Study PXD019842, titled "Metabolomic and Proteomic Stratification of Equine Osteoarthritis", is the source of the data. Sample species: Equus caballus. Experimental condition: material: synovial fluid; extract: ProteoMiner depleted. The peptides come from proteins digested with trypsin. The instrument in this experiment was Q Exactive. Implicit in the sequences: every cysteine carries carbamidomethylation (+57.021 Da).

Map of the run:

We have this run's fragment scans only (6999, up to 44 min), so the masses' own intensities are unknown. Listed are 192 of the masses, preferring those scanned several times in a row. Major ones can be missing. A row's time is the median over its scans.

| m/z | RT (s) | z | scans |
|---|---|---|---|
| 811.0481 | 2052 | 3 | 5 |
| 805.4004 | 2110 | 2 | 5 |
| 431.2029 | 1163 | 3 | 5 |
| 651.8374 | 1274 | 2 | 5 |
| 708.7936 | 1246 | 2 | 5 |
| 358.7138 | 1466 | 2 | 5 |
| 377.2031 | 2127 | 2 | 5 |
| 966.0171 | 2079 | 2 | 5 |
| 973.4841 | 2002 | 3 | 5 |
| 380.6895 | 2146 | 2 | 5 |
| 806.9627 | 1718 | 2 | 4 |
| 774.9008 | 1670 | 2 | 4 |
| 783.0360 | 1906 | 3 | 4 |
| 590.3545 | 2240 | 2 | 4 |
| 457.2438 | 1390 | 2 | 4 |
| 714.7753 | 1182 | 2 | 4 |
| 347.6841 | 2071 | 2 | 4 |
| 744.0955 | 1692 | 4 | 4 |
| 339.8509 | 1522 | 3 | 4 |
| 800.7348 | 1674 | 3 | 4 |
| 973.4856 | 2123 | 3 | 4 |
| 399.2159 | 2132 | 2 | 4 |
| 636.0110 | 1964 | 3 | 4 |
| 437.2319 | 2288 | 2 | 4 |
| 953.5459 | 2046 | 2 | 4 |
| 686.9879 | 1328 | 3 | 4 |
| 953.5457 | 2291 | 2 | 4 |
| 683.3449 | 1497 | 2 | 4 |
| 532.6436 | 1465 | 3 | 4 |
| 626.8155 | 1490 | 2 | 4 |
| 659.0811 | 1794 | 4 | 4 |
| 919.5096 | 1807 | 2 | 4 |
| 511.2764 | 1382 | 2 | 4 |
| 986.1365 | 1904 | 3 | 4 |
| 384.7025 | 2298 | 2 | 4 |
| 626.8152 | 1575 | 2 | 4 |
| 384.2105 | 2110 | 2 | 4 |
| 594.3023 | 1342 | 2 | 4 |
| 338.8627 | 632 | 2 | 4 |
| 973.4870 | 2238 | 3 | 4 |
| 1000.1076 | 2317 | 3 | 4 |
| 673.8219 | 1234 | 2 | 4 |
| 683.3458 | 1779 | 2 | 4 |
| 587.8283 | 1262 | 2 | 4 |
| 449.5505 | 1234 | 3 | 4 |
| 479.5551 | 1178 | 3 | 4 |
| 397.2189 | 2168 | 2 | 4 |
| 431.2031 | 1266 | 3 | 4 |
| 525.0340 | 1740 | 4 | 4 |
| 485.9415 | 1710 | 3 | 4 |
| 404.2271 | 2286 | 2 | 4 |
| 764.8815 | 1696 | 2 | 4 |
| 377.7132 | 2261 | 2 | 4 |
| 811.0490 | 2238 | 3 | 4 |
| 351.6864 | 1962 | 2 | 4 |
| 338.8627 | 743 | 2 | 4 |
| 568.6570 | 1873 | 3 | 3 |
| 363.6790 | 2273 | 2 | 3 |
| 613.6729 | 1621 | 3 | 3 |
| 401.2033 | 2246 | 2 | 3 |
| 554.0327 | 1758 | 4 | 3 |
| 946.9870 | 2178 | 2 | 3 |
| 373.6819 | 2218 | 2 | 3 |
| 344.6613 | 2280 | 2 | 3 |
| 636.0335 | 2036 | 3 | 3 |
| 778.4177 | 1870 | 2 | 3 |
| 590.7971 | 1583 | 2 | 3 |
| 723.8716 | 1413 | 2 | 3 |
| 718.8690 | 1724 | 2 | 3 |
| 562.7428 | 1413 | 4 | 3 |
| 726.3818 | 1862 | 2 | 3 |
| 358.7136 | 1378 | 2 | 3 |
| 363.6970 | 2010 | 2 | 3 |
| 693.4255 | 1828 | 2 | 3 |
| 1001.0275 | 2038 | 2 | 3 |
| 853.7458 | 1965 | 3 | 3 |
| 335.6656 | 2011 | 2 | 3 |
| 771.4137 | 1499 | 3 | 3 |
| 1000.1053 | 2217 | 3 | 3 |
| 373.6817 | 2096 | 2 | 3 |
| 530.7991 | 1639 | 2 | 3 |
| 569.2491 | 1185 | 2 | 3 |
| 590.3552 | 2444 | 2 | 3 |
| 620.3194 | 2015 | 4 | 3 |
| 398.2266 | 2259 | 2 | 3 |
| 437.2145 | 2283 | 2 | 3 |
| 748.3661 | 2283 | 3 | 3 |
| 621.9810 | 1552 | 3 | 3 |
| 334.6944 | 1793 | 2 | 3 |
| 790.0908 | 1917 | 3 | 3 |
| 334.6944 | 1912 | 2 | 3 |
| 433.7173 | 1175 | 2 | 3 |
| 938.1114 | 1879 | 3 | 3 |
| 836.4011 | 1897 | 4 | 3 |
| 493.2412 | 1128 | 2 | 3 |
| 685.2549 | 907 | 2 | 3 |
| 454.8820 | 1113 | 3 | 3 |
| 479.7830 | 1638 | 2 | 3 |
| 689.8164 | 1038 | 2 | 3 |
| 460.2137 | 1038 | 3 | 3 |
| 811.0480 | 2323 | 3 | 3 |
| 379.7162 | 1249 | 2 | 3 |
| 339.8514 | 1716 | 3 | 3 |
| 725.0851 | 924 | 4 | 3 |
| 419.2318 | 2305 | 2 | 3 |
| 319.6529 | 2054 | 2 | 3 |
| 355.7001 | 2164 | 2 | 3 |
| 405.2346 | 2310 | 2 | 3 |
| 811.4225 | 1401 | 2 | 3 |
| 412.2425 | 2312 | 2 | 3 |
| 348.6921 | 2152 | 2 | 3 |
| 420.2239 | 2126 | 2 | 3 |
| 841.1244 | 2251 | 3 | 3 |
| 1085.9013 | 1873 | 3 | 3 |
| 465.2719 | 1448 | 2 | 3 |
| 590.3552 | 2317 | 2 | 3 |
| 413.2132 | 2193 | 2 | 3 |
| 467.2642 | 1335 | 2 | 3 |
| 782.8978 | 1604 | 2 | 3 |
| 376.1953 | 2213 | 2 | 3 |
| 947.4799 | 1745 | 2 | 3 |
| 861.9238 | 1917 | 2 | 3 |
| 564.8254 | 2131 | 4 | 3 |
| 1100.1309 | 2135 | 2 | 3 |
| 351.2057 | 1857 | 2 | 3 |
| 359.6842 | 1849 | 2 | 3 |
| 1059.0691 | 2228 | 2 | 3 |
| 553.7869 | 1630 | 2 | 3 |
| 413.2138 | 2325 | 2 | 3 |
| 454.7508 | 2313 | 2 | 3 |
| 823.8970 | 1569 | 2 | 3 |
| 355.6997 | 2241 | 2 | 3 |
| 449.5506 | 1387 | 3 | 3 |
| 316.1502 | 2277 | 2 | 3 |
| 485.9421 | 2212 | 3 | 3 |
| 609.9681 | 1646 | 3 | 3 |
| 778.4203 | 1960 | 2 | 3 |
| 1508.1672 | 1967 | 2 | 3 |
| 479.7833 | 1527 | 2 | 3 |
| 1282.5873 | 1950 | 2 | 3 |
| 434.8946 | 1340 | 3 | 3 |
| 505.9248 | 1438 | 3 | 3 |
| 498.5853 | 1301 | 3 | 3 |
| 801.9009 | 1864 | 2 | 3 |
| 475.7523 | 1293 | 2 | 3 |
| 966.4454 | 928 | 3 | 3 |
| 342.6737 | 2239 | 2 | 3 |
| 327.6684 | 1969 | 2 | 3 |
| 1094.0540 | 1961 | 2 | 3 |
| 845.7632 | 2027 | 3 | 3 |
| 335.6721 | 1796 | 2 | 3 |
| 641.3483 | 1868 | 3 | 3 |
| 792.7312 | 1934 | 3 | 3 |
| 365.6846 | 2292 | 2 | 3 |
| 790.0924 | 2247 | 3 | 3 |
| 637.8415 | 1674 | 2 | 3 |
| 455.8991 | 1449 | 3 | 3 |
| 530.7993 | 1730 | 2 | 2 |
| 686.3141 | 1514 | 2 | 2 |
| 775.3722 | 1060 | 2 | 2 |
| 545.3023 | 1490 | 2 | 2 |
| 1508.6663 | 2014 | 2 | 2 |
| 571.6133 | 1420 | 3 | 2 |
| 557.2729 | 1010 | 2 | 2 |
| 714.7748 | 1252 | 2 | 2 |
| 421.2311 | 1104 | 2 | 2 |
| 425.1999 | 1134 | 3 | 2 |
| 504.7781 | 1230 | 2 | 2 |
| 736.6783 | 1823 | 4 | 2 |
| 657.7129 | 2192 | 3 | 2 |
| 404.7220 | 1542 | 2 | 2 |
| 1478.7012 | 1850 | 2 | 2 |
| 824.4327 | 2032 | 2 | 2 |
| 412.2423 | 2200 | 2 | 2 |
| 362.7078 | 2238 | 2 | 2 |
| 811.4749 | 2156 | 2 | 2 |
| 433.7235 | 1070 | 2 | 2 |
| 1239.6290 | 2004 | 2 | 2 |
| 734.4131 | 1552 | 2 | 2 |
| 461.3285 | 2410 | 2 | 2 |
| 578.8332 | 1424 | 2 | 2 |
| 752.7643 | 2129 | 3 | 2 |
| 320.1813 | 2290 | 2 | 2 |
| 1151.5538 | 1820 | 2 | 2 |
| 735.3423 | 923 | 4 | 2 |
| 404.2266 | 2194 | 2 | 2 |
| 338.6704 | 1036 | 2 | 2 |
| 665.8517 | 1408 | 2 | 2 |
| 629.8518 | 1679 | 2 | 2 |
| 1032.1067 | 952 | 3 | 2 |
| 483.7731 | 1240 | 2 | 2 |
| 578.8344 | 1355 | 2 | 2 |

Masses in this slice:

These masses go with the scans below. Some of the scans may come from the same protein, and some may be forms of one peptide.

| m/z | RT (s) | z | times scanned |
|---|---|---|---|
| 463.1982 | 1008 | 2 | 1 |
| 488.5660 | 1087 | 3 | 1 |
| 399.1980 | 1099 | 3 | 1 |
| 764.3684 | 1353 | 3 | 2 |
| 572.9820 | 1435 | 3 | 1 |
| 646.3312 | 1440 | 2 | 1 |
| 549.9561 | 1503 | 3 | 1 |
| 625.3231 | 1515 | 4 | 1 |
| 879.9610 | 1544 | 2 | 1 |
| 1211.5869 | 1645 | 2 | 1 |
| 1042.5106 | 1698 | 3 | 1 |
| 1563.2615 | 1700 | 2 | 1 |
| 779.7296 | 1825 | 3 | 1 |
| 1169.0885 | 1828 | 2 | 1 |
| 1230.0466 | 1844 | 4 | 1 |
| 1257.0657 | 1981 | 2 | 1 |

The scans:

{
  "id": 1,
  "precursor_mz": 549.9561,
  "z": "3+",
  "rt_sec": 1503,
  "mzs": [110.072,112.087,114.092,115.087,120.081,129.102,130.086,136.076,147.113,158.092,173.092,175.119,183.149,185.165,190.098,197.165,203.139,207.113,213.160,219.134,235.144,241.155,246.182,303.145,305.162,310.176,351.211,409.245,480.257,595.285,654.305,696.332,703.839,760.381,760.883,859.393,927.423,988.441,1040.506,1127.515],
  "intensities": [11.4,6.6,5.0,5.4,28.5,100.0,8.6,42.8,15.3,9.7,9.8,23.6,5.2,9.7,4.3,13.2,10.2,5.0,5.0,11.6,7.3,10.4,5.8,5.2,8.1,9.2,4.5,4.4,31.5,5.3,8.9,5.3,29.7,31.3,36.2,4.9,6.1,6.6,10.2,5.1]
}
Ion assignments: 175.119 -> y1 +R, 480.257 -> y4 +ASF, 595.285 -> y5 +D, 696.332 -> y6 +T, 859.393 -> y7 +Y, 988.441 -> y8 +E, 654.305 -> y10^2 +YR, 703.839 -> y11^2 +V, 760.381 -> y12^2 +L, 158.092 -> y1-NH3, 305.162 -> y2-NH3, 1127.515 -> y9-NH3, 185.165 -> int. LV-CO, 213.160 -> int. LV, 112.087 -> Imm-R-NH3, 120.081 -> Imm-F, 136.076 -> Imm-Y, 760.883 -> y12^2 iso1
Best match: KLVYREYTDASFR
Confidence: very strong
Other contenders: n/a

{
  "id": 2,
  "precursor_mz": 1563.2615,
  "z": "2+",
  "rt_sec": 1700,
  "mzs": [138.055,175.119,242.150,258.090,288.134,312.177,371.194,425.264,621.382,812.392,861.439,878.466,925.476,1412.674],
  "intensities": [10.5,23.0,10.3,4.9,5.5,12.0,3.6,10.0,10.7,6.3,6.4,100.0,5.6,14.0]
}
Ion assignments: 175.119 -> y1 +R, 312.177 -> y2 +H, 425.264 -> y3 +I, 621.382 -> y5 +PV, 878.466 -> y7 +PC, 1412.674 -> y12, 242.150 -> b2 +LQ, 371.194 -> b3 +E, 861.439 -> y7-NH3, 812.392 -> b7-H2O, 925.476 -> b8-H2O, 258.090 -> int. PC, 288.134 -> int. TW
Best match: LQETATWLLSQQQADGSFQDPCPVIHR
Confidence: strong
Other contenders: n/a

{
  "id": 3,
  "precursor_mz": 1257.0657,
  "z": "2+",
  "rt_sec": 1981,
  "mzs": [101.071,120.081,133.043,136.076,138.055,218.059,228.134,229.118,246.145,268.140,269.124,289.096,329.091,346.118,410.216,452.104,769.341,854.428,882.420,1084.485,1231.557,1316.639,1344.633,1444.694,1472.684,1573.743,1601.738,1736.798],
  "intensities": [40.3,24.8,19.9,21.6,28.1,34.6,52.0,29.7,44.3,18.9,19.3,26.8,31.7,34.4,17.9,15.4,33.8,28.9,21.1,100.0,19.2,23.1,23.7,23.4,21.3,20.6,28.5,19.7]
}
Ion assignments: 246.145 -> y2 +QV, 268.140 -> b2 +(-17.03)-QR, 410.216 -> b4 +AA, 769.341 -> b7 +CAQ, 882.420 -> b8 +L, 1084.485 -> b10 +SD, 1231.557 -> b11 +F, 1344.633 -> b12 +L, 1472.684 -> b13 +Q, 1601.738 -> b14 +E, 228.134 -> y2-H2O, 229.118 -> y2-NH3, 854.428 -> a8, 1316.639 -> a12, 1444.694 -> a13, 1573.743 -> a14, 218.059 -> int. GC, 289.096 -> int. CQ, 346.118 -> int. QGC, 101.071 -> Imm-Q, 120.081 -> Imm-F, 133.043 -> Imm-C(cam), 136.076 -> Imm-Y
Best match: (-17.03)-QRAACAQLSDFLQEYGTQGCQV
Confidence: strong
Other contenders: n/a

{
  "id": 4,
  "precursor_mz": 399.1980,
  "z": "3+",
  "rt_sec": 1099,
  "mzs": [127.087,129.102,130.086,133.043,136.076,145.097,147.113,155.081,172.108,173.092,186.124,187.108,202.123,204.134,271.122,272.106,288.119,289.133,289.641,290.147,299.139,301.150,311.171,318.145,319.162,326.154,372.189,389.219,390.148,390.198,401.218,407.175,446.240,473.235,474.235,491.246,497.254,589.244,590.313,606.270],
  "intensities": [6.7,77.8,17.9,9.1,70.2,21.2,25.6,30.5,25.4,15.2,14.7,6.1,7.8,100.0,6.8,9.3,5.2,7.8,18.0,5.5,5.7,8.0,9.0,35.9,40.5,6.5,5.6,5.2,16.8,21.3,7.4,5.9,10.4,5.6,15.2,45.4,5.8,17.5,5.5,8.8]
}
Ion assignments: 147.113 -> y1 +K, 204.134 -> y2 +G, 319.162 -> y3 +D, 390.198 -> y4 +A, 491.246 -> y5 +T, 590.313 -> y6 +V, 289.133 -> b2 +CK, 606.270 -> b5 +PGY, 129.102 -> y1-H2O, 130.086 -> y1-NH3, 186.124 -> y2-H2O, 187.108 -> y2-NH3, 301.150 -> y3-H2O, 372.189 -> y4-H2O, 473.235 -> y5-H2O, 271.122 -> b2-H2O, 272.106 -> b2-NH3, 589.244 -> b5-NH3, 133.043 -> a1, 127.087 -> int. PG-CO, 145.097 -> int. TA-CO, 155.081 -> int. PG, 173.092 -> int. TA, 288.119 -> int. TAD, 318.145 -> int. PGY, 446.240 -> int. KPGY, 136.076 -> Imm-Y
Best match: CKPGYVTADGK
Confidence: very strong
Other contenders: n/a

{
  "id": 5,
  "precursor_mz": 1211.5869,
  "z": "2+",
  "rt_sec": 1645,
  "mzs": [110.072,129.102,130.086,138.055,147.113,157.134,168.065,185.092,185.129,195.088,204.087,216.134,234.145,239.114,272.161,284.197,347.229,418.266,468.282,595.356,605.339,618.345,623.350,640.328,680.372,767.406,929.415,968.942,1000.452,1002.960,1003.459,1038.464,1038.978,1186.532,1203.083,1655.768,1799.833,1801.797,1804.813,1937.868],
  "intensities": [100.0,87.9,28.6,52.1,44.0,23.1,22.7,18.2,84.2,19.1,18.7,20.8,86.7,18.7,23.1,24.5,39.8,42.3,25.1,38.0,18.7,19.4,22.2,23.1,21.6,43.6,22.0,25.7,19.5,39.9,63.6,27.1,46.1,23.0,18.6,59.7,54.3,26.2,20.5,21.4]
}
Ion assignments: 147.113 -> y1 +K, 234.145 -> y2 +S, 347.229 -> y3 +L, 418.266 -> y4 +A, 618.345 -> y6 +AE, 929.415 -> y9 +SSD(+21.98), 1000.452 -> y10 +A, 1186.532 -> y11 +W, 1655.768 -> y15, 1799.833 -> y17 +GS, 968.942 -> y18^2 +H, 185.129 -> b2 +LA, 284.197 -> b3 +V, 623.350 -> b6 +TTH, 680.372 -> b7 +G, 767.406 -> b8 +S, 1804.813 -> b17, 1002.960 -> b19^2 +AE, 129.102 -> y1-H2O, 130.086 -> y1-NH3, 216.134 -> y2-H2O, 468.282 -> b5-H2O, 605.339 -> b6-H2O, 157.134 -> a2, 595.356 -> a6, 1203.083 -> precursor-NH3^2, 185.092 -> int. SP, 195.088 -> int. HG, 239.114 -> int. TH, 272.161 -> int. AVT, 110.072 -> Imm-H, 1003.459 -> b19^2 iso1
Best match: LAVTTHGSPCLVWASSDAEALSK + a sodium ion in place of a proton (+21.982 Da) (site open)
Confidence: strong
Other contenders: n/a

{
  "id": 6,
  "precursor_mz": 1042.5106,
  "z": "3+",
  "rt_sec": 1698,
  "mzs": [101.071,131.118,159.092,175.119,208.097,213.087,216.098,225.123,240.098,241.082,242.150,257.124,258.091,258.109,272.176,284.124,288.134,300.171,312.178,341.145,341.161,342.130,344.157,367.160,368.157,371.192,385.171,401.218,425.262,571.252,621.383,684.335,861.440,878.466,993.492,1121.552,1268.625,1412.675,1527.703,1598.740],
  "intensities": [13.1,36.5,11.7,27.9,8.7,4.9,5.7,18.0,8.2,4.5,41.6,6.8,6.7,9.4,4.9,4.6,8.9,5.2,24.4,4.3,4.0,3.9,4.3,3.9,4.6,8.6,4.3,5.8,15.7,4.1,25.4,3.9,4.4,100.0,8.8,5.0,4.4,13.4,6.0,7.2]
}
Same neutral mass as scan 2, in a different charge state and at about the same time. Recurring here: scan 2's b2, b3, y1, y2, y3, y5, y7 and y12.
Ion assignments: 175.119 -> y1 +R, 312.178 -> y2 +H, 425.262 -> y3 +I, 621.383 -> y5 +PV, 878.466 -> y7 +PC, 993.492 -> y8 +D, 1121.552 -> y9 +Q, 1268.625 -> y10 +F, 1412.675 -> y12 +GS, 1527.703 -> y13 +D, 1598.740 -> y14 +A, 242.150 -> b2 +LQ, 371.192 -> b3 +E, 861.440 -> y7-NH3, 225.123 -> b2-NH3, 213.087 -> int. DP, 216.098 -> int. SQ, 240.098 -> int. QE-H2O, 257.124 -> int. QQ, 258.091 -> int. PC, 258.109 -> int. QE, 272.176 -> int. WL-CO, 288.134 -> int. TW, 300.171 -> int. WL, 341.145 -> int. QDP, 344.157 -> int. SQQ, 401.218 -> int. TWL, 101.071 -> Imm-Q, 159.092 -> Imm-W
Best match: LQETATWLLSQQQADGSFQDPCPVIHR
Confidence: very strong
Other contenders: n/a

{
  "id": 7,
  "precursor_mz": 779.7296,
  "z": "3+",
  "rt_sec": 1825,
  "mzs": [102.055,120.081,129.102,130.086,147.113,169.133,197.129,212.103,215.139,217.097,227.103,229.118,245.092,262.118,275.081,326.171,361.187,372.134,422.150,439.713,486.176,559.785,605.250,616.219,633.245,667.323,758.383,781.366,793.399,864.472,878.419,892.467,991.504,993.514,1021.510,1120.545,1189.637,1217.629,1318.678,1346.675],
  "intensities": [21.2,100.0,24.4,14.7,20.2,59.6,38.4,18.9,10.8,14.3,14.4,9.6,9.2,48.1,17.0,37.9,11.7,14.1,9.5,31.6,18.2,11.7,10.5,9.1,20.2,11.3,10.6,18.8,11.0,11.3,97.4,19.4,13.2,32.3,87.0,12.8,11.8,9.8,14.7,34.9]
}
Ion assignments: 147.113 -> y1 +K, 197.129 -> y3^2 +FV, 667.323 -> y5 +CN, 781.366 -> y6 +N, 878.419 -> y7 +P, 439.713 -> y7^2, 991.504 -> y8 +L, 1120.545 -> y9 +E, 262.118 -> b2 +FN, 361.187 -> b3 +V, 793.399 -> b6 +FRE, 892.467 -> b7 +V, 1021.510 -> b8 +E, 559.785 -> b9^2 +P, 1217.629 -> b10 +V, 1346.675 -> b11 +E, 129.102 -> y1-H2O, 130.086 -> y1-NH3, 245.092 -> b2-NH3, 864.472 -> a7, 993.514 -> a8, 1189.637 -> a10, 1318.678 -> a11, 212.103 -> int. PN, 227.103 -> int. EP, 229.118 -> int. EV, 275.081 -> int. NC, 326.171 -> int. VEP, 372.134 -> int. PNC, 422.150 -> int. CNF, 486.176 -> int. PNCN, 633.245 -> int. PNCNF, 102.055 -> Imm-E, 120.081 -> Imm-F
Best match: FNVFREVEPVELPNCNFVK
Confidence: very strong
Other contenders: n/a

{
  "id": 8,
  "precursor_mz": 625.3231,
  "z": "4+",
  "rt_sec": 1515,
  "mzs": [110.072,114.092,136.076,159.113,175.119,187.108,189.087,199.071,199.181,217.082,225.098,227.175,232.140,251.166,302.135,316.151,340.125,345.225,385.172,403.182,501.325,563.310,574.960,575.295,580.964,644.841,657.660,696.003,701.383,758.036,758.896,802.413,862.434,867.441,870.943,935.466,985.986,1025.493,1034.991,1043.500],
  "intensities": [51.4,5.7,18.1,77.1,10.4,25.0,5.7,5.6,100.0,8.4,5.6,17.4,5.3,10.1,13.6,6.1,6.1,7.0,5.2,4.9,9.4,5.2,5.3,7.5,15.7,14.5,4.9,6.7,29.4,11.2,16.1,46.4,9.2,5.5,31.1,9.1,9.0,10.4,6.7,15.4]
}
Ion assignments: 175.119 -> y1 +R, 232.140 -> y2 +G, 345.225 -> y3 +I, 501.325 -> y4 +R, 251.166 -> y4^2, 563.310 -> y10^2, 644.841 -> y11^2 +Y, 701.383 -> y12^2 +I, 758.896 -> y13^2 +D, 802.413 -> y14^2 +S, 870.943 -> y15^2 +H, 580.964 -> y15^3, 935.466 -> y16^2 +E, 985.986 -> y17^2 +T, 657.660 -> y17^3, 1043.500 -> y18^2 +D, 696.003 -> y18^3, 758.036 -> y20^3 +SV, 227.175 -> b2 +LI, 867.441 -> y8-NH3, 862.434 -> y15-NH3^2, 1034.991 -> y18-NH3^2, 199.181 -> a2, 159.113 -> int. SV-CO, 187.108 -> int. SV, 189.087 -> int. DT-CO, 199.071 -> int. DT-H2O, 217.082 -> int. DT, 225.098 -> int. HS, 302.135 -> int. SVD, 316.151 -> int. VDT, 340.125 -> int. HSD, 403.182 -> int. SVDT, 110.072 -> Imm-H, 136.076 -> Imm-Y
Best match: LISVDTEHSDIYLQNGPDRIGR
Confidence: very strong
Other contenders: n/a

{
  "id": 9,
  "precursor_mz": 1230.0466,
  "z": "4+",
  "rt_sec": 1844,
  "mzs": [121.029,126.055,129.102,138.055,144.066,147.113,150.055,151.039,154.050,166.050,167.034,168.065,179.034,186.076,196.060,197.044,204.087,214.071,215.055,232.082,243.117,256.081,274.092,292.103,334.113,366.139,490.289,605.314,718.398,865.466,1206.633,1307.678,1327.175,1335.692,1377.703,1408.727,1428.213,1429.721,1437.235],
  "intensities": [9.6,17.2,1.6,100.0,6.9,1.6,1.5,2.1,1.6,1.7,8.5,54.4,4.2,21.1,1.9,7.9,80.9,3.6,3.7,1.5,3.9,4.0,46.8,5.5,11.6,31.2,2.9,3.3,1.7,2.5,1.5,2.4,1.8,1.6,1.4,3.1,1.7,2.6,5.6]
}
Ion assignments: 147.113 -> y1 +K, 490.289 -> y4 +ETL, 605.314 -> y5 +D, 718.398 -> y6 +I, 865.466 -> y7 +F, 1206.633 -> y11, 1307.678 -> y12 +T, 1408.727 -> y13 +T, 129.102 -> y1-H2O, 138.055 -> HexNAc fragment oxonium, 144.066 -> HexNAc fragment oxonium, 168.065 -> HexNAc-2H2O oxonium, 186.076 -> HexNAc-H2O oxonium, 204.087 -> HexNAc oxonium, 274.092 -> NeuAc-H2O oxonium, 292.103 -> NeuAc oxonium, 366.139 -> HexHexNAc oxonium, 1335.692 -> Y0^2, 1437.235 -> Y1^2
Best match: VLN(+2245.80)HSDNQLQLTTGNGLFIDETLK selected as M+1
Confidence: strong
Other contenders: n/a

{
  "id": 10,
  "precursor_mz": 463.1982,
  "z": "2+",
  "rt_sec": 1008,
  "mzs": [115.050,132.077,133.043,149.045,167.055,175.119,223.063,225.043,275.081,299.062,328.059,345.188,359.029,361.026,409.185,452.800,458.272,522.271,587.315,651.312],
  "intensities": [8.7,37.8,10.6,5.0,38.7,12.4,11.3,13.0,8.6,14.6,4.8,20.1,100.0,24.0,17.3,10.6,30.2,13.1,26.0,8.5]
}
Ion assignments: 175.119 -> y1 +R, 409.185 -> y3 +SM(+15.99), 522.271 -> y4 +L, 651.312 -> y5 +E, 275.081 -> b2 +NC, 345.188 -> y3-CH4SO, 458.272 -> y4-CH4SO, 587.315 -> y5-CH4SO, 133.043 -> Imm-C(cam)
Best match: NCELSM(+15.99)R
Confidence: strong
Other contenders: n/a

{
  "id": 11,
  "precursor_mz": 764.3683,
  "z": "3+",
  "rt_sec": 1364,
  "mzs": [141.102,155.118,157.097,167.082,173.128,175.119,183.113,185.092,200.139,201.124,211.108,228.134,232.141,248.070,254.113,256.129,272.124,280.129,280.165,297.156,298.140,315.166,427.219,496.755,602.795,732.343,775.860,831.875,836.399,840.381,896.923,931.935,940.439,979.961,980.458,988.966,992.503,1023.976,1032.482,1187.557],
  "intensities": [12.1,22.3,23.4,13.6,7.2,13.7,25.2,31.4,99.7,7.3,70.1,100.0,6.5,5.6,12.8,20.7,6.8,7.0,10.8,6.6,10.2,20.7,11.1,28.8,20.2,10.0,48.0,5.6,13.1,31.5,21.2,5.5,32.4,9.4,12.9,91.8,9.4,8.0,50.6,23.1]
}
Ion assignments: 175.119 -> y1 +R, 232.141 -> y2 +G, 836.399 -> y7, 992.503 -> y8 +R, 496.755 -> y8^2, 602.795 -> y10^2 +PD, 732.343 -> y12^2 +CV, 775.860 -> y13^2 +S, 840.381 -> y14^2 +E, 896.923 -> y15^2 +L, 940.439 -> y16^2 +S, 988.966 -> y17^2 +P, 1032.482 -> y18^2 +S, 228.134 -> b2 +NL, 315.166 -> b3 +S, 1187.557 -> y10-NH3, 831.875 -> y14-NH3^2, 931.935 -> y16-NH3^2, 979.961 -> y17-H2O^2, 980.458 -> y17-NH3^2, 1023.976 -> y18-NH3^2, 211.108 -> b2-NH3, 297.156 -> b3-H2O, 298.140 -> b3-NH3, 200.139 -> a2, 157.097 -> int. SP-CO, 167.082 -> int. SP-H2O, 173.128 -> int. LS-CO, 183.113 -> int. LS-H2O, 185.092 -> int. SP, 201.124 -> int. LS, 248.070 -> int. SC, 254.113 -> int. SPS-H2O, 272.124 -> int. SPS, 427.219 -> int. PSLE
Best match: NLSPSLESCVPDRGQQYQGR
Confidence: very strong
Other contenders: n/a

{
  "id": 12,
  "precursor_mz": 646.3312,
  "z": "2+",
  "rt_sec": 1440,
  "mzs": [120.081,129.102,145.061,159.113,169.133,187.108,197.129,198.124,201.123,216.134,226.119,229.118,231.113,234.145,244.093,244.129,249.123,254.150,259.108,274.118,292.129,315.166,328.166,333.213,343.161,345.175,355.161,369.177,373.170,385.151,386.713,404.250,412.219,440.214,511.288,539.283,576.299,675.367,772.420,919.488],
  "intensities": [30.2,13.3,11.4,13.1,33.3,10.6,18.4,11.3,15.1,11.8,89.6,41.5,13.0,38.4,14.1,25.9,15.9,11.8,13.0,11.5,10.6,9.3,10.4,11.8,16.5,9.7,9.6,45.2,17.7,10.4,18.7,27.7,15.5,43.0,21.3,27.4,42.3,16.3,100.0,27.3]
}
Ion assignments: 234.145 -> y2 +SK, 333.213 -> y3 +V, 404.250 -> y4 +A, 576.299 -> y6 +GD, 675.367 -> y7 +V, 772.420 -> y8 +P, 386.713 -> y8^2, 919.488 -> y9 +F, 145.061 -> b2 +GS, 244.129 -> b3 +V, 373.170 -> b4 +E, 129.102 -> y1-H2O, 226.119 -> b3-H2O, 355.161 -> b4-H2O, 216.134 -> a3, 345.175 -> a4, 159.113 -> int. SV-CO, 169.133 -> int. PV-CO, 187.108 -> int. SV, 197.129 -> int. PV, 201.123 -> int. VE-CO, 229.118 -> int. VE, 244.093 -> int. GDA, 254.150 -> int. PVG, 343.161 -> int. VGDA, 369.177 -> int. PVGD, 440.214 -> int. PVGDA, 539.283 -> int. PVGDAV, 120.081 -> Imm-F
Best match: GSVEFPVGDAVSK
Confidence: very strong
Other contenders: n/a

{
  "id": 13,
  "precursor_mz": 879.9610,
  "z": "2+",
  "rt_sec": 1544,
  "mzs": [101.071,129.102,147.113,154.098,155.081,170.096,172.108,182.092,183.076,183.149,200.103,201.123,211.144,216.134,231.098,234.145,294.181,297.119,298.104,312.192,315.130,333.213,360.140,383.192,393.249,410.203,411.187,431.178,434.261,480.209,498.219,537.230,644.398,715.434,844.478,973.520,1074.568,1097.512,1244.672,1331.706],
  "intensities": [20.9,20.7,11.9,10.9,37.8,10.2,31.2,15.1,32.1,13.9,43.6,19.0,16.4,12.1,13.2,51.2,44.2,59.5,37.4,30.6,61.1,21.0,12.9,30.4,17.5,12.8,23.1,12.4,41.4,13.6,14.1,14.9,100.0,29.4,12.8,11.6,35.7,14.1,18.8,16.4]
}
Ion assignments: 147.113 -> y1 +K, 234.145 -> y2 +S, 333.213 -> y3 +V, 434.261 -> y4 +T, 644.398 -> y6 +PL, 715.434 -> y7 +A, 844.478 -> y8 +E, 973.520 -> y9 +E, 1074.568 -> y10 +T, 1244.672 -> y12 +GI, 1331.706 -> y13 +S, 200.103 -> b2 +QA, 315.130 -> b3 +D, 129.102 -> y1-H2O, 216.134 -> y2-H2O, 182.092 -> b2-H2O, 183.076 -> b2-NH3, 297.119 -> b3-H2O, 298.104 -> b3-NH3, 410.203 -> b4-H2O, 411.187 -> b4-NH3, 498.219 -> b5-NH3, 1097.512 -> b11-H2O, 101.071 -> a1, 172.108 -> a2, 183.149 -> int. PL-CO, 201.123 -> int. LS, 211.144 -> int. PL, 231.098 -> int. TE, 294.181 -> int. PLT-H2O, 312.192 -> int. PLT, 360.140 -> int. TEE, 431.178 -> int. TEEA
Best match: QADLSGITEEAPLTVSK
Confidence: very strong
Other contenders: n/a

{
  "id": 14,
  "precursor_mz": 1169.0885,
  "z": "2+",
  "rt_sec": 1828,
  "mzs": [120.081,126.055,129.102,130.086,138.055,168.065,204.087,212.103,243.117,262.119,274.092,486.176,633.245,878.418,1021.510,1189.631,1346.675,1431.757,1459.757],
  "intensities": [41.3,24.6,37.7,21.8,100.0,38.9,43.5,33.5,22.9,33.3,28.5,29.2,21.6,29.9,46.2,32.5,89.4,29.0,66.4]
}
Same neutral mass as scan 7, in a different charge state and at about the same time. Recurring here: scan 7's b2, b8, b11 and y7.
Ion assignments: 878.418 -> y7, 262.119 -> b2 +FN, 1021.510 -> b8, 1346.675 -> b11 +PVE, 1459.757 -> b12 +L, 129.102 -> y1-H2O, 130.086 -> y1-NH3, 1431.757 -> a12, 212.103 -> int. PN, 486.176 -> int. PNCN, 633.245 -> int. PNCNF, 120.081 -> Imm-F
Best match: FNVFREVEPVELPNCNFVK
Confidence: weak
Other contenders: n/a

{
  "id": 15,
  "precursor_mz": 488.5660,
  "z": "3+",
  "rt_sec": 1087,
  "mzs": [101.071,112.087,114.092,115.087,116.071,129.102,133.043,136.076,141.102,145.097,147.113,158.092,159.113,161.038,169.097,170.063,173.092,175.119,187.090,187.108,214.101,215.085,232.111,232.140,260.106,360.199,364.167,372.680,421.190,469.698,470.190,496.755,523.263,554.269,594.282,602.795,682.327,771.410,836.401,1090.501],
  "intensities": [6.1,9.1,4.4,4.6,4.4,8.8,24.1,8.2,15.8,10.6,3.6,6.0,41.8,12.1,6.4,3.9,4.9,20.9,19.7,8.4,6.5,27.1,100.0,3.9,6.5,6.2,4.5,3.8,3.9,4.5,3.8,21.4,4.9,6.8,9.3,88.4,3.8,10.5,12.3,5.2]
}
Relative to scan 11, this peptide measures about 827.41 Da lighter. The peaks in common include that scan's y1, y2, y7, y8^2 and y10^2.
Ion assignments: 175.119 -> y1 +R, 232.140 -> y2 +G, 360.199 -> y3 +Q, 523.263 -> y4 +Y, 836.401 -> y7 +GQQ, 496.755 -> y8^2 +R, 554.269 -> y9^2 +D, 602.795 -> y10^2 +P, 260.106 -> b2 +CV, 158.092 -> y1-NH3, 1090.501 -> y9-NH3, 594.282 -> y10-NH3^2, 133.043 -> a1, 232.111 -> a2, 682.327 -> int. PDRGQQ, 101.071 -> Imm-Q, 112.087 -> Imm-R-NH3, 136.076 -> Imm-Y
Best match: CVPDRGQQYQGR
Confidence: very strong
Other contenders: n/a

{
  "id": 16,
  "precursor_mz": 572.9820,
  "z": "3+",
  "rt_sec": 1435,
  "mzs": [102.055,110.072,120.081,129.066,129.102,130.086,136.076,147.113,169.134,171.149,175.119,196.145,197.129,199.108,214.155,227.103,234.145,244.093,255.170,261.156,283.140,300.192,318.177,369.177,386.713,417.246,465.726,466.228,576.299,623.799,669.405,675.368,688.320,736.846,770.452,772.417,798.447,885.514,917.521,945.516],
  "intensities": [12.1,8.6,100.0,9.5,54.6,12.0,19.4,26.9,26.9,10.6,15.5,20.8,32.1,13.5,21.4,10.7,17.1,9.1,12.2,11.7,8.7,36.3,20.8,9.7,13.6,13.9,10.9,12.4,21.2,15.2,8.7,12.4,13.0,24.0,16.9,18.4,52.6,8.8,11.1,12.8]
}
Compared with scan 12, the neutral mass is about 425.28 Da heavier. Recurring here: that scan's y2, y6, y7, y8 and y8^2. Shifted by that mass: scan 12's b3 to 669.405 (b7 here), b4 to 798.447 (b8 here).
Ion assignments: 147.113 -> y1 +K, 234.145 -> y2 +S, 576.299 -> y6, 675.368 -> y7 +V, 772.417 -> y8 +P, 386.713 -> y8^2, 669.405 -> b7, 798.447 -> b8 +E, 945.516 -> b9 +F, 129.102 -> y1-H2O, 130.086 -> y1-NH3, 171.149 -> a2, 770.452 -> a8, 917.521 -> a9, 244.093 -> int. GDA, 369.177 -> int. PVGD, 102.055 -> Imm-E, 120.081 -> Imm-F
Best match: VVARGSVEFPVGDAVSK
Confidence: strong
Other contenders: n/a

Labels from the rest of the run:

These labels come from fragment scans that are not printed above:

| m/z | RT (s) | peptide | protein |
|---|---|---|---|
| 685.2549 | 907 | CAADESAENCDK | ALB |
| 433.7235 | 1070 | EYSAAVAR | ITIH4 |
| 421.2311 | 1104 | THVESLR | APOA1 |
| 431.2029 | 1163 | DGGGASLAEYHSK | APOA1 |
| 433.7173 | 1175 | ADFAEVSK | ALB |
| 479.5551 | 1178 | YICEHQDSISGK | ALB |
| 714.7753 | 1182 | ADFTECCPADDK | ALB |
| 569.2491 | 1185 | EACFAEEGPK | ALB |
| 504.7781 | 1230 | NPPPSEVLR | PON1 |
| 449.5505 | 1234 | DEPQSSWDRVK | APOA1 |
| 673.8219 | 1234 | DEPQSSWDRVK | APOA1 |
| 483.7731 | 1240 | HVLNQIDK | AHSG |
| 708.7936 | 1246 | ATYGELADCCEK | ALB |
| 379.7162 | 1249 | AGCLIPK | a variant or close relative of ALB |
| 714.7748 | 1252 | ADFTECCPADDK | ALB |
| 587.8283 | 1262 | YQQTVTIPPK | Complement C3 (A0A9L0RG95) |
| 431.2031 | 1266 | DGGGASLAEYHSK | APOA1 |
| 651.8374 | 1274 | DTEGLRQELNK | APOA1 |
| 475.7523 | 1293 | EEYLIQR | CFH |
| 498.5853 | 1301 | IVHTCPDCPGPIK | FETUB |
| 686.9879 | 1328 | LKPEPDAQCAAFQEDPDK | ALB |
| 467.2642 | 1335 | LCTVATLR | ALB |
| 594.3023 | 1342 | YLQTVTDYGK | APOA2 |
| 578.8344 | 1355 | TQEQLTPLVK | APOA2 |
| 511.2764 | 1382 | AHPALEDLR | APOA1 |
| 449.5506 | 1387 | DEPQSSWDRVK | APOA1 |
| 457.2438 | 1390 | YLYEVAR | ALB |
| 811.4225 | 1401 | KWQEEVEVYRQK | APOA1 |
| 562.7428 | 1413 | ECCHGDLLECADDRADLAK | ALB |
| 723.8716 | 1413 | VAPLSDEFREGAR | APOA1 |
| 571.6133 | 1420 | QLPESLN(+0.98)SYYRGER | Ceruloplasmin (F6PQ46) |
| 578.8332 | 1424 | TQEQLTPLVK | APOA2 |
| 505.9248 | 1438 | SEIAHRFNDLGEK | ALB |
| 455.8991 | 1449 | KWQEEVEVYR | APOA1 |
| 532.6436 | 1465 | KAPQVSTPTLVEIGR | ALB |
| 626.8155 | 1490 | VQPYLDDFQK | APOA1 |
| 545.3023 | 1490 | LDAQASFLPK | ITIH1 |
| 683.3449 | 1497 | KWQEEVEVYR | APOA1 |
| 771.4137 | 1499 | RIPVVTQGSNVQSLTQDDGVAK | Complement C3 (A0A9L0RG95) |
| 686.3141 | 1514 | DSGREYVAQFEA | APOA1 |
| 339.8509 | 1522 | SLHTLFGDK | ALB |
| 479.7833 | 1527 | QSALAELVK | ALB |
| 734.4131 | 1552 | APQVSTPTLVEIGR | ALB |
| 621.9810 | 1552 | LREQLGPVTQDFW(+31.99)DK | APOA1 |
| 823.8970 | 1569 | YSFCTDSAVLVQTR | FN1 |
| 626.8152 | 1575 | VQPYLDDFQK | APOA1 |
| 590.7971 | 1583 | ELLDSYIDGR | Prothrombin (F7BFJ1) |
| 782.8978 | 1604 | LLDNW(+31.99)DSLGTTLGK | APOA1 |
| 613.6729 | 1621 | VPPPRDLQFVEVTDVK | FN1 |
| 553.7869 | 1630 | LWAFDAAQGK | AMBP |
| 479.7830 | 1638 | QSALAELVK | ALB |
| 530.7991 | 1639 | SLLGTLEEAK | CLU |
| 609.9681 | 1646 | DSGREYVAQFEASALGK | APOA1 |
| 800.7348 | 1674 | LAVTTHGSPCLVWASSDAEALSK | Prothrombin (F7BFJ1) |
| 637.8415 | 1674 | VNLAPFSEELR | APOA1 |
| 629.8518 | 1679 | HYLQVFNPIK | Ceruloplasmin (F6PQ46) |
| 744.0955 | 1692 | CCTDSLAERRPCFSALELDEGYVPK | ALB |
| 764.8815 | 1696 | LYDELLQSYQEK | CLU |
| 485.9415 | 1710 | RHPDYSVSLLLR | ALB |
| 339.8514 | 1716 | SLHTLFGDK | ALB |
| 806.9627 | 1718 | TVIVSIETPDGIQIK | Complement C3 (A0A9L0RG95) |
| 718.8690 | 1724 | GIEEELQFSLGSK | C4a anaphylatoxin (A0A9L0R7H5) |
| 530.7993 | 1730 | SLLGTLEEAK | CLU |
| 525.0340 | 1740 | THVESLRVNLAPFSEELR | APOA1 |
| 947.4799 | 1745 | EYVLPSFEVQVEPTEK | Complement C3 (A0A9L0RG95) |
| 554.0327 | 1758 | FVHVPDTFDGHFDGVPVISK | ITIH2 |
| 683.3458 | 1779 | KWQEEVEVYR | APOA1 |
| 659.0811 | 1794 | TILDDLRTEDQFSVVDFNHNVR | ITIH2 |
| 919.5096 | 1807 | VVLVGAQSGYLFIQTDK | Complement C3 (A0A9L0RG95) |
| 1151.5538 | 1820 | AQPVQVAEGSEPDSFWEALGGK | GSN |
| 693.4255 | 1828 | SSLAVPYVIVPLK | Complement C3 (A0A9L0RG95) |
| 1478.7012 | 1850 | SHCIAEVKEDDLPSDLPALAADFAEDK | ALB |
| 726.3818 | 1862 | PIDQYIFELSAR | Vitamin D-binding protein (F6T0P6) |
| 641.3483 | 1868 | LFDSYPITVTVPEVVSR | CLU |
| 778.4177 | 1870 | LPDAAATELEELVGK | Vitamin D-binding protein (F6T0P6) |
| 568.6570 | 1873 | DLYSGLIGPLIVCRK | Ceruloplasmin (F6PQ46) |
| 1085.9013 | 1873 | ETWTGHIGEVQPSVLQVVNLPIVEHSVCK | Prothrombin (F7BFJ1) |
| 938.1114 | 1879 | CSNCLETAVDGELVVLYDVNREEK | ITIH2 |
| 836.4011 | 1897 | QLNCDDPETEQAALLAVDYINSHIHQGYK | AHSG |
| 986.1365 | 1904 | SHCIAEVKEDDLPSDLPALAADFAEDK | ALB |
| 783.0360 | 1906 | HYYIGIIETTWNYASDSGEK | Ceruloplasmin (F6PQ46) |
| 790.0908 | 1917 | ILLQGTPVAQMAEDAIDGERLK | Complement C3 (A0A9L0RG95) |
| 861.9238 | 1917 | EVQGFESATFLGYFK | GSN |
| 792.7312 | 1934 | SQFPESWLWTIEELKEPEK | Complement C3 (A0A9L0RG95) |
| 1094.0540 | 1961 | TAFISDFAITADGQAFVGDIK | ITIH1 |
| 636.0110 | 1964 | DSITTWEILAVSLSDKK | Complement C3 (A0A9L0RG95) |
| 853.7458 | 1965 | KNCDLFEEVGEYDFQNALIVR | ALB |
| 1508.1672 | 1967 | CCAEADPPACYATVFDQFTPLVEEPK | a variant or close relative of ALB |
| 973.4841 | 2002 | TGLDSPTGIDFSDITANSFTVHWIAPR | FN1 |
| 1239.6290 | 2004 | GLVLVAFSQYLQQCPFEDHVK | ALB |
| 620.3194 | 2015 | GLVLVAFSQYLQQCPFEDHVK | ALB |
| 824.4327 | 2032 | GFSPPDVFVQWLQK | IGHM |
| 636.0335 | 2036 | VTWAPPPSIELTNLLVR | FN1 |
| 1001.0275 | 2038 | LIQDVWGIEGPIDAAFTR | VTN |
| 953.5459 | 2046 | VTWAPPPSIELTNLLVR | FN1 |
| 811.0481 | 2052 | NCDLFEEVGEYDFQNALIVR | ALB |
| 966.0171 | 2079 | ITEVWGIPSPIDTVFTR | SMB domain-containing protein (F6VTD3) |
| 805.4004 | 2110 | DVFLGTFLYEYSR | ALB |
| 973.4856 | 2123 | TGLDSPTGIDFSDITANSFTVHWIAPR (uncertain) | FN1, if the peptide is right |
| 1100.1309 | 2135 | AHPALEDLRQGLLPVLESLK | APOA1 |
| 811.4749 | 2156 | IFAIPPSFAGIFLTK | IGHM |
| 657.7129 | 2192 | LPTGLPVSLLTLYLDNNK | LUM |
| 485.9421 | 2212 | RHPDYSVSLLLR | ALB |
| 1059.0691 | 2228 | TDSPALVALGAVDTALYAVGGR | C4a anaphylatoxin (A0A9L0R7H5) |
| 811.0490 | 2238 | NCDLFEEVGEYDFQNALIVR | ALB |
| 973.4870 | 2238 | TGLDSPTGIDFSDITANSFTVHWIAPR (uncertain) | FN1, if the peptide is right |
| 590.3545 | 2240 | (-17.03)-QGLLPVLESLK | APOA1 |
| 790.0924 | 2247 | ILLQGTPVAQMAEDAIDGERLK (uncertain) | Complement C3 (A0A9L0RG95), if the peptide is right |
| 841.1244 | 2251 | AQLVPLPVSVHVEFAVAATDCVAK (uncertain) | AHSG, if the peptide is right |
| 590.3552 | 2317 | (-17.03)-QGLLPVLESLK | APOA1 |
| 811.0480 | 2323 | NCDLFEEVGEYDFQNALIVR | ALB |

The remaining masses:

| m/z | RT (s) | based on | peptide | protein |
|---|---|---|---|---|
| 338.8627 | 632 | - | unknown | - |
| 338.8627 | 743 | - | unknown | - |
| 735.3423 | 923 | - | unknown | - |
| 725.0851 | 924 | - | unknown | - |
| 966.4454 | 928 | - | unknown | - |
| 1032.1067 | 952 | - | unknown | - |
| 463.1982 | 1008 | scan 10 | NCELSM(+15.99)R | F10 |
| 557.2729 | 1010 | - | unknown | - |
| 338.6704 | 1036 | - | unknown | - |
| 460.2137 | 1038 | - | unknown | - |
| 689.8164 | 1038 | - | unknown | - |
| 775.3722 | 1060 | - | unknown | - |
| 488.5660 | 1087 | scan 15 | CVPDRGQQYQGR | Prothrombin (F7BFJ1) |
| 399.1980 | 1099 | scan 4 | CKPGYVTADGK | CFH |
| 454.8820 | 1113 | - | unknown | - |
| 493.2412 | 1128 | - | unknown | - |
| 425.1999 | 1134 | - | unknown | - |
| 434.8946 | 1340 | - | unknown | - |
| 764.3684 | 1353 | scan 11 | NLSPSLESCVPDRGQQYQGR | Prothrombin (F7BFJ1) |
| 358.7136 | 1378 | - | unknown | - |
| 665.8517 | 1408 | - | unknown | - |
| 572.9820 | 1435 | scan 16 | VVARGSVEFPVGDAVSK | C4a anaphylatoxin (A0A9L0R7H5) |
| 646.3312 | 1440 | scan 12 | GSVEFPVGDAVSK | C4a anaphylatoxin (A0A9L0R7H5) |
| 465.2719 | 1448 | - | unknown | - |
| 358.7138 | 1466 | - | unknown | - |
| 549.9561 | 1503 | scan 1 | KLVYREYTDASFR | Ceruloplasmin (F6PQ46) |
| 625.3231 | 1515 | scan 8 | LISVDTEHSDIYLQNGPDRIGR | Ceruloplasmin (F6PQ46) |
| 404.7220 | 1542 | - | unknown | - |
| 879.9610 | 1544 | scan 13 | QADLSGITEEAPLTVSK | a variant or close relative of SERPINA1 |
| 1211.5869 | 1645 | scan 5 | LAVTTHGSPCLVWASSDAEALSK with a sodium ion in place of a proton (+21.982 Da); the site is not settled | Prothrombin (F7BFJ1) |
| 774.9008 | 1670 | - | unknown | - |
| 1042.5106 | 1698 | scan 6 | LQETATWLLSQQQADGSFQDPCPVIHR | C4a anaphylatoxin (A0A9L0R7H5) |
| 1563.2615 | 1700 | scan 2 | LQETATWLLSQQQADGSFQDPCPVIHR | C4a anaphylatoxin (A0A9L0R7H5) |
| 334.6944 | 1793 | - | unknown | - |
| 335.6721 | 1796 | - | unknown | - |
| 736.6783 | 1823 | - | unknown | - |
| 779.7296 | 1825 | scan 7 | FNVFREVEPVELPNCNFVK | PON1 |
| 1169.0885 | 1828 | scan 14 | FNVFREVEPVELPNCNFVK (uncertain) | PON1, if the peptide is right |
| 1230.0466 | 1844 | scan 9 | VLN(+2245.80)HSDNQLQLTTGNGLFIDETLK selected as M+1 | a variant or close relative of SERPINA1 |
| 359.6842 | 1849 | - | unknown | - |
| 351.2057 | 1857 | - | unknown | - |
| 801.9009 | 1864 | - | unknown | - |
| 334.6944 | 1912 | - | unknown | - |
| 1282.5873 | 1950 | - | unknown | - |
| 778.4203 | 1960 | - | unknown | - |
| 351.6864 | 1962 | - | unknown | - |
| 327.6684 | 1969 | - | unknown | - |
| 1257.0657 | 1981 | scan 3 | (-17.03)-QRAACAQLSDFLQEYGTQGCQV | C4a anaphylatoxin (A0A9L0R7H5) |
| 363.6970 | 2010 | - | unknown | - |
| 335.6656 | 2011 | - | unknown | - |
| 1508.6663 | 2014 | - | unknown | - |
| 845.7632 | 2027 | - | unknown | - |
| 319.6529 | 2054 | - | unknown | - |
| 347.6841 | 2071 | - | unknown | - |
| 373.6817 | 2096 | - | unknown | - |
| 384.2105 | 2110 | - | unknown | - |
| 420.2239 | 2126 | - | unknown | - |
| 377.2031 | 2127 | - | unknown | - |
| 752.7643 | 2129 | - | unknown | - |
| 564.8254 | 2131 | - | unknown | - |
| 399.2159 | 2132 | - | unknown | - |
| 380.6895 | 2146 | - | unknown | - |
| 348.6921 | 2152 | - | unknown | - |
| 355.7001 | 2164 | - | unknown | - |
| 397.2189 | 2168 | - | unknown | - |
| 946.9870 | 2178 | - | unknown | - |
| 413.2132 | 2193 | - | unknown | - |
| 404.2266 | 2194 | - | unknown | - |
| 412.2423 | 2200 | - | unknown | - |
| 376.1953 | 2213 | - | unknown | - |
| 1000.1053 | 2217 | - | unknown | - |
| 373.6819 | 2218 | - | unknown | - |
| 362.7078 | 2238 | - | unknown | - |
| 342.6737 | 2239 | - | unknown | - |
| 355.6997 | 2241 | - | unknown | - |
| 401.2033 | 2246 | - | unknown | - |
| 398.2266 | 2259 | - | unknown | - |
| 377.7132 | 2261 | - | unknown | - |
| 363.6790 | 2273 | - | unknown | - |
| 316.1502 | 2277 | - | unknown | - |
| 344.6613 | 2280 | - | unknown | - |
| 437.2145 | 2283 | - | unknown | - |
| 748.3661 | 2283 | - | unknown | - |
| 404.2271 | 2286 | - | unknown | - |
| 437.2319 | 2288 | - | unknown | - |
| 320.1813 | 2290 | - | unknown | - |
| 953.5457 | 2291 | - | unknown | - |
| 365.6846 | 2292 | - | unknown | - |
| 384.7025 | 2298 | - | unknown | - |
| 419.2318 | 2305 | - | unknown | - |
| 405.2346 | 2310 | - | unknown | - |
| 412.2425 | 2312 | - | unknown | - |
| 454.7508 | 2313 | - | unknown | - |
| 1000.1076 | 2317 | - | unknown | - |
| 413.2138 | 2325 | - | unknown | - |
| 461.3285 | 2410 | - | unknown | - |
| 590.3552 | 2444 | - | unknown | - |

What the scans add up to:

- Scans 1 and 8: 2 peptides of Ceruloplasmin (CP, F6PQ46). These scans cover residues 43-64 and 421-433 of its 1066 residues.
- Scans 2, 3, 6, 12 and 16: 4 peptides of C4a anaphylatoxin (LOC100059239, A0A9L0R7H5). These scans cover residues 913-929, 1100-1126 and 1723-1744 of its 1744 residues.
- Scans 5, 11 and 15: 3 peptides of Prothrombin (F2, F7BFJ1). These scans cover residues 205-247 of its 622 residues.
- Scans 9 and 13: 2 peptides of Serpin family A member 1 (SERPINA1, A0A5F5PRE7) or of its close relatives.